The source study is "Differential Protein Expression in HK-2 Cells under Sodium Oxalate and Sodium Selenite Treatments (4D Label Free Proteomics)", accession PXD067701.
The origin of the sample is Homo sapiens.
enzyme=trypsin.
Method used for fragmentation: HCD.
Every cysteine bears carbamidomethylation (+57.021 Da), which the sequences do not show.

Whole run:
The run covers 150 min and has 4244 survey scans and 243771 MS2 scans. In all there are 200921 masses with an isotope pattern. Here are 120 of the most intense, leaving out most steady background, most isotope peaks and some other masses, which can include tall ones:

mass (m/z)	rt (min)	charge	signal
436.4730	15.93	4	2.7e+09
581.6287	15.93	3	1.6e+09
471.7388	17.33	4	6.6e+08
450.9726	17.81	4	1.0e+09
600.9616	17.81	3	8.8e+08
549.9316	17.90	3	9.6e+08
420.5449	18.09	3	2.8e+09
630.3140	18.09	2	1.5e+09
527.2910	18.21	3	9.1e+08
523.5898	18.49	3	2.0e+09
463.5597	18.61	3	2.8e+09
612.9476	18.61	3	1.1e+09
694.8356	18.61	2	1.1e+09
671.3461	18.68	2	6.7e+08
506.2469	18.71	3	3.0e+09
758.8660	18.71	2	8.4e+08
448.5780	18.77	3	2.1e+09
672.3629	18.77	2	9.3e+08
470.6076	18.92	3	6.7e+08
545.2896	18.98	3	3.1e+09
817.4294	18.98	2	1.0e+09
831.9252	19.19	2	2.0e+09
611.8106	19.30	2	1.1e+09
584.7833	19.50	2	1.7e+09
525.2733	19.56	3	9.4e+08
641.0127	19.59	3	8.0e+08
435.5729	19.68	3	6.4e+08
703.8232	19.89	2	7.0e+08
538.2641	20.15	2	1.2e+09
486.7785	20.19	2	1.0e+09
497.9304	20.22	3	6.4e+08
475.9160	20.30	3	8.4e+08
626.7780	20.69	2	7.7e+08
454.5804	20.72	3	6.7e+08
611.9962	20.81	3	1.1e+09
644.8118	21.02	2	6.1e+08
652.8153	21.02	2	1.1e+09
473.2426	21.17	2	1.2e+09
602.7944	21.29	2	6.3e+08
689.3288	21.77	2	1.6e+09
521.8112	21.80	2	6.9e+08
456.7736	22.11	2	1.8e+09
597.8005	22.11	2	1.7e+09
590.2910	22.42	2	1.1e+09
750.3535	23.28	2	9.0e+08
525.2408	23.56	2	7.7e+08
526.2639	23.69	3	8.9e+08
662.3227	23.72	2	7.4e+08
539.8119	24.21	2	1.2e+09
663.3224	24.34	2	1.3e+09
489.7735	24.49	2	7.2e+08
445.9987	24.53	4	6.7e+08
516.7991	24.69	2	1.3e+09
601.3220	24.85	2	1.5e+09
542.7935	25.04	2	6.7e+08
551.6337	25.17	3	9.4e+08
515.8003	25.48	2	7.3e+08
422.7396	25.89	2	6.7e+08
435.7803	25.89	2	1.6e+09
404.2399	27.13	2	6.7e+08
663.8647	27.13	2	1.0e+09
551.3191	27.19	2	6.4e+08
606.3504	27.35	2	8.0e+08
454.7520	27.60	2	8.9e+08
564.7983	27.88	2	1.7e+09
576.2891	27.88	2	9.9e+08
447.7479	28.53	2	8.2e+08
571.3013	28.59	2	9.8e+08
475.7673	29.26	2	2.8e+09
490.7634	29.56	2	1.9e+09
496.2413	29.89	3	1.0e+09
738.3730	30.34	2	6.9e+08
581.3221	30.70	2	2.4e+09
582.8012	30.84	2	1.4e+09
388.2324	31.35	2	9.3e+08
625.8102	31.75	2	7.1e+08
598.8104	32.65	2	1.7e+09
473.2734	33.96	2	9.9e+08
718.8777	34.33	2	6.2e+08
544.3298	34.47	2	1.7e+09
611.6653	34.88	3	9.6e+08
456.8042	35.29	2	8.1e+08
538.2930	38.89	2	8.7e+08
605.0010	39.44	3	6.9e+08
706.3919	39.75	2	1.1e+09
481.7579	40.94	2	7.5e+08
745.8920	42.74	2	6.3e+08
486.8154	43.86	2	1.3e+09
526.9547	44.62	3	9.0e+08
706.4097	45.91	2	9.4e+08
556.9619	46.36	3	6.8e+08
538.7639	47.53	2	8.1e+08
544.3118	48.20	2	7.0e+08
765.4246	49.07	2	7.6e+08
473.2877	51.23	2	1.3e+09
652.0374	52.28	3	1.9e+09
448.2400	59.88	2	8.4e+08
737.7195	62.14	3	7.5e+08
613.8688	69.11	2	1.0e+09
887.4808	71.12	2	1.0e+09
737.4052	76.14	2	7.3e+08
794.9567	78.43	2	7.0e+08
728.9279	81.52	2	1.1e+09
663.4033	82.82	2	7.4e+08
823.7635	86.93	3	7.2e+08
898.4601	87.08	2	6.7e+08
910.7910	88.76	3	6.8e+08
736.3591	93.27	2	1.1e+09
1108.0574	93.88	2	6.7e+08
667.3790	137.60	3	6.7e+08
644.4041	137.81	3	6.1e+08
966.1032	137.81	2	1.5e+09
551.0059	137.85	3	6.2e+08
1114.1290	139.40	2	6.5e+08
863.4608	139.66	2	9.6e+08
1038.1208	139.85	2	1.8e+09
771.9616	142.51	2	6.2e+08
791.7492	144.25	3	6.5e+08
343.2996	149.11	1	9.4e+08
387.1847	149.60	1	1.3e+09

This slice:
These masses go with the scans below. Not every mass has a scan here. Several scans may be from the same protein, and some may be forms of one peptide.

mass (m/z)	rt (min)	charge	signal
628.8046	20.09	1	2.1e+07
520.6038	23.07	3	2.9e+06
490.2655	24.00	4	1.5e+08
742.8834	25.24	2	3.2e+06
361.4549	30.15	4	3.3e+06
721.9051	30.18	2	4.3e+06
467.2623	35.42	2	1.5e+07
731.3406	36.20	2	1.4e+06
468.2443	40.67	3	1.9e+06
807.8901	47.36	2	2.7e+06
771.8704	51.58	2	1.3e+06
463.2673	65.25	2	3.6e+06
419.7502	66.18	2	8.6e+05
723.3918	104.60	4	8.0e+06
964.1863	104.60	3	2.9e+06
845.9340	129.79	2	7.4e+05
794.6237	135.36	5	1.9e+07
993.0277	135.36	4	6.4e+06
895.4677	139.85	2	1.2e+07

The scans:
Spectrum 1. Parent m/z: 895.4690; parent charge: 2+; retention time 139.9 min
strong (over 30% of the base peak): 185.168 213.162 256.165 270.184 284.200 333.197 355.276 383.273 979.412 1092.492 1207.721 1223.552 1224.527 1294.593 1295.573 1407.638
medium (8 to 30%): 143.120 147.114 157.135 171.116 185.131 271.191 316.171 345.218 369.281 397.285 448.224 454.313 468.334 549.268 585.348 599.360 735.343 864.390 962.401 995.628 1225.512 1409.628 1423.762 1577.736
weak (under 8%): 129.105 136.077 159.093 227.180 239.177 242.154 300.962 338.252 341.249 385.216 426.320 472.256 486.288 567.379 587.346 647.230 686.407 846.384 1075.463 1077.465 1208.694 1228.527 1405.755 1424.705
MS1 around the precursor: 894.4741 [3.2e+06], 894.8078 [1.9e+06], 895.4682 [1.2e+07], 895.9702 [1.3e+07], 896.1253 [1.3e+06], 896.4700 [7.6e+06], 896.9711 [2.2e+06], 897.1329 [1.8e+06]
Possible sequences:
1. VLGILAMIDEGETDWK	0.99
From: Inorganic pyrophosphatase (PPA1, Q15181)
Fragment ions: 129.105: y1-H2O, 143.120: internal LG-CO, 147.114: y1, 157.135: internal LA-CO, 159.093: immonium W, 171.116: internal LG, 185.131: internal LA, 185.168: a2, 213.162: b2, 227.180: internal IL, 270.184: b3, 284.200: internal LGI, 316.171: y2-NH3, 333.197: y2, 355.276: a4, 383.273: b4, 397.285: internal LGIL, 448.224: y3, 549.268: y4, 567.379: b6, 735.343: y6, 846.384: y7-H2O, 864.390: y7, 962.401: y8-NH3, 979.412: y8, 1075.463: y9-NH3, 1092.492: y9, 1223.552: y10, 1294.593: y11, 1407.638: y12, 1577.736: y14

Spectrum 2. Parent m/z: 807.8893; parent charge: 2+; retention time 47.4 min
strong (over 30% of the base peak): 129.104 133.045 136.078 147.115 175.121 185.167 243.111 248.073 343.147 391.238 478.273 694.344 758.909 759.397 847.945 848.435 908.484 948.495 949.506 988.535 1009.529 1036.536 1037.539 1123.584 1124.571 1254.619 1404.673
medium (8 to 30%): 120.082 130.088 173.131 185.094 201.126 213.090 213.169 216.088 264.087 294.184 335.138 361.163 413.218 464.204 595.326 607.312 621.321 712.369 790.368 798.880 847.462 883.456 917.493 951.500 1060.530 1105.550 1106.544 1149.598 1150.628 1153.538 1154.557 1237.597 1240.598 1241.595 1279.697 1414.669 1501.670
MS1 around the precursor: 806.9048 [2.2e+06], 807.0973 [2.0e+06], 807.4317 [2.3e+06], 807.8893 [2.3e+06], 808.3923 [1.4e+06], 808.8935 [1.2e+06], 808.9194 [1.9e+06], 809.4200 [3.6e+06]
Possible sequences:
1. ISCMNTTLSESPFK	0.99
From: Inorganic pyrophosphatase (PPA1, Q15181)
Fragment ions: 120.082: immonium F, 129.104: y1-H2O, 130.088: y1-NH3, 133.045: immonium C(cam), 147.115: y1, 173.131: a2, 201.126: b2, 294.184: y2, 343.147: b3-H2O, 361.163: b3, 391.238: y3, 478.273: y4, 607.312: y5, 694.344: y6, 798.880: precursor-H2O(2+), 908.484: y8, 1009.529: y9, 1105.550: y10-H2O, 1106.544: y10-NH3, 1123.584: y10, 1237.597: y11-NH3, 1254.619: y11, 1414.669: y12, 1501.670: y13

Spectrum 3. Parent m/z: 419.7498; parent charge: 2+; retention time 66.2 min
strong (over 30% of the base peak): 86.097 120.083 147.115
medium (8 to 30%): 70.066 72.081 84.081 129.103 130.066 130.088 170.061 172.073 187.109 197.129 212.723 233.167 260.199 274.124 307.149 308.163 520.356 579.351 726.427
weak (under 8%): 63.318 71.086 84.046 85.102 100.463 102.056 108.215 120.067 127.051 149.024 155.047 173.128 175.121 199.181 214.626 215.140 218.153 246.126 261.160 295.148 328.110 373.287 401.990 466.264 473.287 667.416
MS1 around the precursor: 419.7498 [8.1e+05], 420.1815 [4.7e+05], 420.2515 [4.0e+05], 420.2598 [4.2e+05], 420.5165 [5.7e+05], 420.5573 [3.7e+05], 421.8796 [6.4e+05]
Possible sequences:
1. GNFFLLK	0.99
From: Glutamyl-tRNA(Gln) amidotransferase subunit A, mitochondrial (QRSL1, Q9H0R6)
Fragment ions: 84.081: immonium K-NH3, 86.097: immonium L/I, 120.083: immonium F, 129.103: y1-H2O, 130.088: y1-NH3, 147.115: y1, 155.047: b2-NH3, 172.073: b2, 233.167: internal FL-CO, 260.199: y2, 261.160: internal FL, 295.148: internal FF, 373.287: y3, 520.356: y4, 667.416: y5

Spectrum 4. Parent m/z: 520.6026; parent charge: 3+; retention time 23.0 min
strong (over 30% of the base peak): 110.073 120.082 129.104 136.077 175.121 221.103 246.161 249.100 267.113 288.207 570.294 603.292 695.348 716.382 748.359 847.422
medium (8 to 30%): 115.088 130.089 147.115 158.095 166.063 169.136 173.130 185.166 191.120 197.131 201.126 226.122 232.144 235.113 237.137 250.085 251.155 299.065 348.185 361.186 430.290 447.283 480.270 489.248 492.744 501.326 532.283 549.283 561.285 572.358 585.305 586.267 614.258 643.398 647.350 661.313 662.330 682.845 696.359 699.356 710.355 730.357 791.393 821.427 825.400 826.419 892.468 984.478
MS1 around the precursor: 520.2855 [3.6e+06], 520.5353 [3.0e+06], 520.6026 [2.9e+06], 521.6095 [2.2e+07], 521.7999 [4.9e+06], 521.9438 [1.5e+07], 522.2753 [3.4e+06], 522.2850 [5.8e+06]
Possible sequences:
1. EHPVLHVSWNDAR	0.99
From: Inactive C-alpha-formylglycine-generating enzyme 2 (SUMF2, Q8NBJ7)
Fragment ions: 110.073: immonium H, 158.095: y1-NH3, 175.121: y1, 246.161: y2, 249.100: b2-H2O, 267.113: b2, 348.185: b6-H2O(2+), 361.186: y3, 492.744: y8(2+), 549.283: y9(2+), 647.350: y11(2+), 661.313: y5, 748.359: y6, 847.422: y7, 984.478: y8

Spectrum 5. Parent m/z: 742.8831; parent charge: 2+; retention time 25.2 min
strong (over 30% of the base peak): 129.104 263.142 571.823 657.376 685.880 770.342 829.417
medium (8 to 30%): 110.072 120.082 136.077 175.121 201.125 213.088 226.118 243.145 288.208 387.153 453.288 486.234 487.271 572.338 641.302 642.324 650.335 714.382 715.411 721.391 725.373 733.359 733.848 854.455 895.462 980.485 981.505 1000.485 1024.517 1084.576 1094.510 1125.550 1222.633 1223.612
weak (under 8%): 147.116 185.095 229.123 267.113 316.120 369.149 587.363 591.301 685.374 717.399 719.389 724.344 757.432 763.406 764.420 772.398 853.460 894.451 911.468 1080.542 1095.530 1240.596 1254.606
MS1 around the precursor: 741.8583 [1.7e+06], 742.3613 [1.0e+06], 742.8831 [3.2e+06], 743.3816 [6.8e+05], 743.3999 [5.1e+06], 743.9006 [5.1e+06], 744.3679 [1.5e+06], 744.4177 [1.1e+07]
Possible sequences:
1. DSTTVHEPINKPF	0.75
2. another sequence or form	0.25
From: Glutamyl-tRNA(Gln) amidotransferase subunit A, mitochondrial (QRSL1, Q9H0R6), if the peptide is right
Fragment ions: 110.072: immonium H, 120.082: immonium F, 263.142: y2, 387.153: b4-H2O, 453.288: internal PINK, 487.271: y4-H2O, 641.302: b6, 685.374: y12(2+), 715.411: y6, 770.342: b7, 980.485: b9, 981.505: y8, 1094.510: b10, 1222.633: b11

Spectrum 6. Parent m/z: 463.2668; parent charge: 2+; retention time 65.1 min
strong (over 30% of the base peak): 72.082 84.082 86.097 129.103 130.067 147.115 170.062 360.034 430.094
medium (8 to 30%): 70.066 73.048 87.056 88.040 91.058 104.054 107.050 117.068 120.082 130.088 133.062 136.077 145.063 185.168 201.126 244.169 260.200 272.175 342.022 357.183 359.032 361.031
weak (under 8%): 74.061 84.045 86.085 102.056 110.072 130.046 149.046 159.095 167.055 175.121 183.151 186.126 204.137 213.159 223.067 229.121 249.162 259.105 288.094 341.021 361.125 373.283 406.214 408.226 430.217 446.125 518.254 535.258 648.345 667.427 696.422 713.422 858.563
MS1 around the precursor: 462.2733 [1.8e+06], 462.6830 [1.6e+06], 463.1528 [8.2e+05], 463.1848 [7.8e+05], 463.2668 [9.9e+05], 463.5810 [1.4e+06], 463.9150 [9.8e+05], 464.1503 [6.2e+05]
Relative to scan 3, the neutral mass is about 87.03 Da heavier. Recurring here: that scan's y1, y2, y3 and y5. Moved by the same mass: scan 3's b2 to 259.105 (b3 here).
Possible sequences:
1. SGNFFLLK	0.75
2. another sequence or form	0.25
From: Glutamyl-tRNA(Gln) amidotransferase subunit A, mitochondrial (QRSL1, Q9H0R6), if the peptide is right
Fragment ions: 84.082: immonium K-NH3, 86.097: immonium L/I, 87.056: immonium N, 117.068: a2, 120.082: immonium F, 129.103: y1-H2O, 130.088: y1-NH3, 145.063: b2, 147.115: y1, 259.105: b3, 260.200: y2, 373.283: y3, 667.427: y5

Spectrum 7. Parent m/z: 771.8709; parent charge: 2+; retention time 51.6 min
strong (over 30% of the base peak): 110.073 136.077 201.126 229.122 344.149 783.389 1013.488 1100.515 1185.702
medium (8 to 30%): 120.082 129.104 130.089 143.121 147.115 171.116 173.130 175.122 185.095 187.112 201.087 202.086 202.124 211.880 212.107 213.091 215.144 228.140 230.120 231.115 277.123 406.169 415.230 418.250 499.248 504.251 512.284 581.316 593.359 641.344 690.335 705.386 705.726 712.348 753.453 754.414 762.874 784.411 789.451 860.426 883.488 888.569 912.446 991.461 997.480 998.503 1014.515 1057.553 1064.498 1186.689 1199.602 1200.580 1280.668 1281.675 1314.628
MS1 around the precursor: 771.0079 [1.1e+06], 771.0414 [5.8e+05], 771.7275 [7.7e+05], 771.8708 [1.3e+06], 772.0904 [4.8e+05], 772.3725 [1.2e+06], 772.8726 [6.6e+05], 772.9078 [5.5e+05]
Possible sequences:
1. DIDVSTEAMYAATR	0.99
From: Glutamyl-tRNA(Gln) amidotransferase subunit A, mitochondrial (QRSL1, Q9H0R6)
Fragment ions: 136.077: immonium Y, 175.122: y1, 201.126: a2, 229.122: b2, 344.149: b3, 418.250: y4, 581.316: y5, 712.348: y6, 762.874: precursor-H2O(2+), 783.389: y7, 912.446: y8, 1013.488: y9, 1100.515: y10, 1199.602: y11, 1314.628: y12

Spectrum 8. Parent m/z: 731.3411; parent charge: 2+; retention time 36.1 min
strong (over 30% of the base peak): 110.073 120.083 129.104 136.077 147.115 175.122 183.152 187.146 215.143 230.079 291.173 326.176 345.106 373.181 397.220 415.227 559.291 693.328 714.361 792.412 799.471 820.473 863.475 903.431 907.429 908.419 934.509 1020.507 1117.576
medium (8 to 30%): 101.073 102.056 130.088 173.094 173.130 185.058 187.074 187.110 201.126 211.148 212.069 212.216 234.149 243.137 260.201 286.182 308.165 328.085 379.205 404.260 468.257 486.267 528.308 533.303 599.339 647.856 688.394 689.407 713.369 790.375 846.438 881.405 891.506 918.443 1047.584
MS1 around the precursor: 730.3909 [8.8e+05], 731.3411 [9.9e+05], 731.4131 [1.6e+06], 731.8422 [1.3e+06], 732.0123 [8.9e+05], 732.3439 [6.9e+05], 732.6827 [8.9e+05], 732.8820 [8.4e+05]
Possible sequences:
1. DNDPIDVCEIGSK	0.99
From: Inorganic pyrophosphatase (PPA1, Q15181) (or a close relative)
Fragment ions: 102.056: immonium E, 129.104: y1-H2O, 130.088: y1-NH3, 147.115: y1, 212.069: b2-H2O, 230.079: b2, 234.149: y2, 291.173: y3, 326.176: internal DPI, 328.085: b3-NH3, 345.106: b3, 404.260: y4, 533.303: y5, 559.291: y10(2+), 693.328: y6, 792.412: y7, 907.429: y8, 1020.507: y9, 1117.576: y10

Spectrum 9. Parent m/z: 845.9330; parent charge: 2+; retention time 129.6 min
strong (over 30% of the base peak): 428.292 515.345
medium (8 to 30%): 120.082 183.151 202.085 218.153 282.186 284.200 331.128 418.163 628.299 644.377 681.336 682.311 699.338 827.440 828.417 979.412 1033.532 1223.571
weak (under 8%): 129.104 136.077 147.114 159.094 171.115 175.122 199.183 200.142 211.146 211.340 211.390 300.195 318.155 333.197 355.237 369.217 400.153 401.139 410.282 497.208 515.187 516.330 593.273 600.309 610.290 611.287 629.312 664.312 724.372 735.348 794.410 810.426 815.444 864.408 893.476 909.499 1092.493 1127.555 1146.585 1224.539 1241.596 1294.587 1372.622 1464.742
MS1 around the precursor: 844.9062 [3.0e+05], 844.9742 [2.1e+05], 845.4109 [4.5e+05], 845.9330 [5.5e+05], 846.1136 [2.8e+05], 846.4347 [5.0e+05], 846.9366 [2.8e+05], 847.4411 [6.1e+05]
Relative to scan 1, the neutral mass is about 99.07 Da lighter. Recurring here: scan 1's y1, y2, y6, y8, y9 and y11. Moved by the same mass: scan 1's b3 to 171.115 (b2 here), b4 to 284.200 (b3 here).
Possible sequences:
1. LGILAMIDEGETDWK	0.90
From: Inorganic pyrophosphatase (PPA1, Q15181)
Fragment ions: 129.104: y1-H2O, 147.114: y1, 159.094: immonium W, 171.115: b2, 284.200: b3, 333.197: y2, 735.348: y6, 979.412: y8, 1092.493: y9, 1294.587: y11

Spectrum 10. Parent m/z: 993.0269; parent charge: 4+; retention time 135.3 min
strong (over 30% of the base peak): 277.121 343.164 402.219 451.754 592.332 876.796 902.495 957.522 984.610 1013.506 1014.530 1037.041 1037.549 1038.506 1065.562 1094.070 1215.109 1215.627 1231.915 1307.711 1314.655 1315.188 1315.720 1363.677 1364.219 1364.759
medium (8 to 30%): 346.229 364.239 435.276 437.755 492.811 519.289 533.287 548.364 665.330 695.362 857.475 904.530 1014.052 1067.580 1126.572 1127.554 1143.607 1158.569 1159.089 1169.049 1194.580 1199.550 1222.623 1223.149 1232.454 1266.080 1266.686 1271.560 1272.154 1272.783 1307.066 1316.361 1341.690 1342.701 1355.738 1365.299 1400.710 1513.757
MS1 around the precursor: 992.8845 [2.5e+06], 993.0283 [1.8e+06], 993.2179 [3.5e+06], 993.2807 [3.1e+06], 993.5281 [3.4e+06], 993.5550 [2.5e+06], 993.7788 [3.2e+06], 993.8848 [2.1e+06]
Possible sequences:
1. FEPPLFHPNVYPSGTVCLSILEEDKDWRPAITIK	0.90
From: SUMO-conjugating enzyme UBC9 (UBE2I, P63279)
Fragment ions: 277.121: b2, 492.811: y8(2+), 857.475: y14(2+), 876.796: y23(3+), 957.522: y16(2+), 984.610: y8, 1014.052: y17(2+), 1094.070: y18(2+), 1143.607: y19(2+), 1222.623: y21(2+)

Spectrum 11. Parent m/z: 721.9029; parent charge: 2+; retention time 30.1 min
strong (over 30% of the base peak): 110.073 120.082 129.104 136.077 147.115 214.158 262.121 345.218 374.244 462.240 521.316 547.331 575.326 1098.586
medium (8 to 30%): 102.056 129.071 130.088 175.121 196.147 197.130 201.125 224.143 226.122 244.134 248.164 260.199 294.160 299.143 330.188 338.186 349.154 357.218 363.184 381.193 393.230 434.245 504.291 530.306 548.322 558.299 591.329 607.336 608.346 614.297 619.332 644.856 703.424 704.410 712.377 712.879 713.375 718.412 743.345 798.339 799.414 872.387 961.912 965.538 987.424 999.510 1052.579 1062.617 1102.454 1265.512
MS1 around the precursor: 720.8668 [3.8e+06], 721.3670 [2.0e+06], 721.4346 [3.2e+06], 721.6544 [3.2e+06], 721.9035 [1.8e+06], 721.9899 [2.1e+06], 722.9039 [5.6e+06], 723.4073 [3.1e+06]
Possible sequences:
1. KDHPFGFVAVPTK	0.99
From: SUMO-conjugating enzyme UBC9 (UBE2I, P63279)
Fragment ions: 110.073: immonium H, 120.082: immonium F, 129.104: y1-H2O, 130.088: y1-NH3, 147.115: y1, 226.122: b2-H2O, 244.134: b2, 248.164: y2, 345.218: y3, 363.184: b3-H2O, 381.193: b3, 591.329: y11-H2O(2+), 619.332: internal PFGFVA, 999.510: b9, 1062.617: y10, 1098.586: b10
Probable co-eluting peptide: QIYYSDKYDDEEFEYR (3+, m/z 721.66): 175.121: y1, 338.186: y2, 614.297: y4, 743.345: y5, 872.387: y6, 987.424: y7, 1265.512: y9

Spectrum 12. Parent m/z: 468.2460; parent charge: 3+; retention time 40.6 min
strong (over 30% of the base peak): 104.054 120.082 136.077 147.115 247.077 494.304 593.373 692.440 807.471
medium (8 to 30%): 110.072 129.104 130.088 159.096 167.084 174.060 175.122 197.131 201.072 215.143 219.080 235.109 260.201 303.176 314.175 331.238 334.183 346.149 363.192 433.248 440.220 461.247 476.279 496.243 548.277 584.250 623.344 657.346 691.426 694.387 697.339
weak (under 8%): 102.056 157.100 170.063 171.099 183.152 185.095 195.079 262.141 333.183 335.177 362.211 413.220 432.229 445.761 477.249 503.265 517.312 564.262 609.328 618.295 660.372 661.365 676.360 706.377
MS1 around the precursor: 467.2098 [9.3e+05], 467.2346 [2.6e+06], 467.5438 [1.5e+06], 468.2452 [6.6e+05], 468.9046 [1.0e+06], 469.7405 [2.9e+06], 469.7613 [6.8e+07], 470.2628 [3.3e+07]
Possible sequences:
1. SPFHDIPIYADK	0.99
From: Inorganic pyrophosphatase (PPA1, Q15181)
Fragment ions: 110.072: immonium H, 120.082: immonium F, 129.104: y1-H2O, 130.088: y1-NH3, 136.077: immonium Y, 147.115: y1, 157.100: a2, 167.084: b2-H2O, 185.095: b2, 235.109: b4(2+), 262.141: y2, 333.183: y3, 496.243: y4, 584.250: b5, 609.328: y5, 697.339: b6, 706.377: y6

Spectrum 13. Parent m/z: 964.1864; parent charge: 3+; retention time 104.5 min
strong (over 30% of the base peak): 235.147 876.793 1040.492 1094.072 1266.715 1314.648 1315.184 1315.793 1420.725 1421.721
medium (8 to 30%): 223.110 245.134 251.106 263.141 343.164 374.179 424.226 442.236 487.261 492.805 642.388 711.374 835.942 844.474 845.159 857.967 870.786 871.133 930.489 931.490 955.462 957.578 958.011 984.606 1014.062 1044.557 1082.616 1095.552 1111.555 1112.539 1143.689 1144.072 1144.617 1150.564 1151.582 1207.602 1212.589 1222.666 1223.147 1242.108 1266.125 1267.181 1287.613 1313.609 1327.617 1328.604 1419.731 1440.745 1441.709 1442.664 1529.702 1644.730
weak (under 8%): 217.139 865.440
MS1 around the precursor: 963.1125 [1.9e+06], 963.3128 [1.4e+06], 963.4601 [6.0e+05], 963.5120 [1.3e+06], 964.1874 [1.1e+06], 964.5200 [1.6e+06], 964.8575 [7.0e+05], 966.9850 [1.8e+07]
Against scan 10, this peptide measures about 1078.54 Da lighter. Shared peaks include scan 10's y8, y8(2+), y17(2+) and y18(2+).
Possible sequences:
1. VYPSGTVCLSILEEDKDWRPAITIK	0.85
2. another sequence or form	0.15
From: SUMO-conjugating enzyme UBC9 (UBE2I, P63279)
Fragment ions: 235.147: a2, 245.134: b2-H2O, 263.141: b2, 492.805: y8(2+), 984.606: y8, 1014.062: y17(2+), 1082.616: y9-NH3, 1094.072: y18(2+), 1222.666: y21(2+), 1419.731: b13

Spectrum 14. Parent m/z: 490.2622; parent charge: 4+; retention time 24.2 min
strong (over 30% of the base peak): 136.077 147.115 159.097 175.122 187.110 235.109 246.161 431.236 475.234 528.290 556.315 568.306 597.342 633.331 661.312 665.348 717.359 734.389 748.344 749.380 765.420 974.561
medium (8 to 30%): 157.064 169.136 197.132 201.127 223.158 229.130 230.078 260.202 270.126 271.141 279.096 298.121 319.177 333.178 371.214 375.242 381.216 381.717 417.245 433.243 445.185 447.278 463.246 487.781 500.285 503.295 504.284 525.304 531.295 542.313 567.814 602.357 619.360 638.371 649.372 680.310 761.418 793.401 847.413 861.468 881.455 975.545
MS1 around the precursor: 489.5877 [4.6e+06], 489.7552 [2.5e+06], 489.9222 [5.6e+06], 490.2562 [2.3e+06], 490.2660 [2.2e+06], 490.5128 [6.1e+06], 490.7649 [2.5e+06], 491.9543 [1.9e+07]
Relative to scan 4, the neutral mass is about 398.23 Da heavier. Shared peaks include scan 4's y1, y2, y5, y6 and y7. Moved by the same mass: scan 4's b2 to 665.348 (b5 here).
Possible sequences:
1. ERLEHPVLHVSWNDAR	0.99
From: Inactive C-alpha-formylglycine-generating enzyme 2 (SUMF2, Q8NBJ7)
Fragment ions: 175.122: y1, 229.130: y2-NH3, 246.161: y2, 333.178: b5(2+), 371.214: b9(3+), 431.236: b7(2+), 433.243: b11(3+), 447.278: internal HPVL, 475.234: y4, 487.781: b8(2+), 500.285: a4, 528.290: b4, 556.315: b9(2+), 597.342: b10-NH3(2+), 649.372: b11(2+), 661.312: y5, 665.348: b5, 748.344: y6, 847.413: y7, 861.468: b7, 974.561: b8

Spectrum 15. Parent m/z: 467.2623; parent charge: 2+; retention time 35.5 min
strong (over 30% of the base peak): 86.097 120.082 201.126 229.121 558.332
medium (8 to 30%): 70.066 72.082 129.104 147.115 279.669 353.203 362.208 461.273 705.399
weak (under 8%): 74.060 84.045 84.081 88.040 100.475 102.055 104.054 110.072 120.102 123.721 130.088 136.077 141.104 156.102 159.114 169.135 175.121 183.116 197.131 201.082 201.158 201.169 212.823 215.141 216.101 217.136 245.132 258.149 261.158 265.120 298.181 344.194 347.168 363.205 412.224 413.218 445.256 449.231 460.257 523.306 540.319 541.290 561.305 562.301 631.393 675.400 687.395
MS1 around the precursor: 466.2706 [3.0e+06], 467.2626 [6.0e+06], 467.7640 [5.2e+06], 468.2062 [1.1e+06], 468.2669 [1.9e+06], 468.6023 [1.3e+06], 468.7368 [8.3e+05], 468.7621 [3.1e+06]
Possible sequences:
1. DIFPVTNK	0.99
From: Inactive C-alpha-formylglycine-generating enzyme 2 (SUMF2, Q8NBJ7)
Fragment ions: 70.066: immonium P, 72.082: immonium V, 74.060: immonium T, 84.081: immonium K-NH3, 86.097: immonium L/I, 88.040: a1, 120.082: immonium F, 129.104: y1-H2O, 130.088: y1-NH3, 147.115: y1, 169.135: internal PV-CO, 197.131: internal PV, 201.126: a2, 216.101: internal TN, 217.136: internal FP-CO, 229.121: b2, 245.132: internal FP, 261.158: y2, 279.669: y5(2+), 298.181: internal PVT, 344.194: y3-H2O, 353.203: y6(2+), 362.208: y3, 412.224: internal PVTN, 461.273: y4, 540.319: y5-H2O, 558.332: y5, 687.395: y6-H2O, 705.399: y6

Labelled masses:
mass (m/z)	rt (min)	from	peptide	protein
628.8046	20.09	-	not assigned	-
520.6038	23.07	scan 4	EHPVLHVSWNDAR	SUMF2
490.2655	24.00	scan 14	ERLEHPVLHVSWNDAR	SUMF2
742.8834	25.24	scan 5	DSTTVHEPINKPF (uncertain)	QRSL1, if the peptide is right
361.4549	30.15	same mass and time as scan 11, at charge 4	KDHPFGFVAVPTK	UBE2I
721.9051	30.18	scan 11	KDHPFGFVAVPTK	UBE2I
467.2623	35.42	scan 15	DIFPVTNK	SUMF2
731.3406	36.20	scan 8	DNDPIDVCEIGSK	PPA1 (or a close relative)
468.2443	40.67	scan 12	SPFHDIPIYADK	PPA1
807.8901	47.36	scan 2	ISCMNTTLSESPFK	PPA1
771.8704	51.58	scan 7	DIDVSTEAMYAATR	QRSL1
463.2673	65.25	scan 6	SGNFFLLK (uncertain)	QRSL1, if the peptide is right
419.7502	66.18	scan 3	GNFFLLK	QRSL1
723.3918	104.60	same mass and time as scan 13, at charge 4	VYPSGTVCLSILEEDKDWRPAITIK	UBE2I
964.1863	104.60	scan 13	VYPSGTVCLSILEEDKDWRPAITIK	UBE2I
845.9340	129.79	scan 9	LGILAMIDEGETDWK	PPA1
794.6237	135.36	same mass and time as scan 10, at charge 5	FEPPLFHPNVYPSGTVCLSILEEDKDWRPAITIK	UBE2I
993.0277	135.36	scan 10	FEPPLFHPNVYPSGTVCLSILEEDKDWRPAITIK	UBE2I
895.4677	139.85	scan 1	VLGILAMIDEGETDWK	PPA1

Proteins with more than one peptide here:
- Scans 1, 2, 8, 9 and 12: 5 peptides of Inorganic pyrophosphatase (PPA1, Q15181). These scans cover residues 30-41, 116-128, 140-155 and 240-253 of its 289 residues. 1 of the peptides could also come from a close relative.
- Scans 3 and 7: 2 peptides of Glutamyl-tRNA(Gln) amidotransferase subunit A, mitochondrial (QRSL1, Q9H0R6). These scans cover residues 352-365 and 380-386 of its 528 residues. Scans 5 and 6 may belong here too.
- Scans 4, 14 and 15: 3 peptides of Inactive C-alpha-formylglycine-generating enzyme 2 (SUMF2, Q8NBJ7). These scans cover residues 65-72 and 138-153 of its 301 residues.
- Scans 10, 11 and 13: 3 peptides of SUMO-conjugating enzyme UBC9 (UBE2I, P63279). These scans cover residues 18-30 and 77-110 of its 158 residues.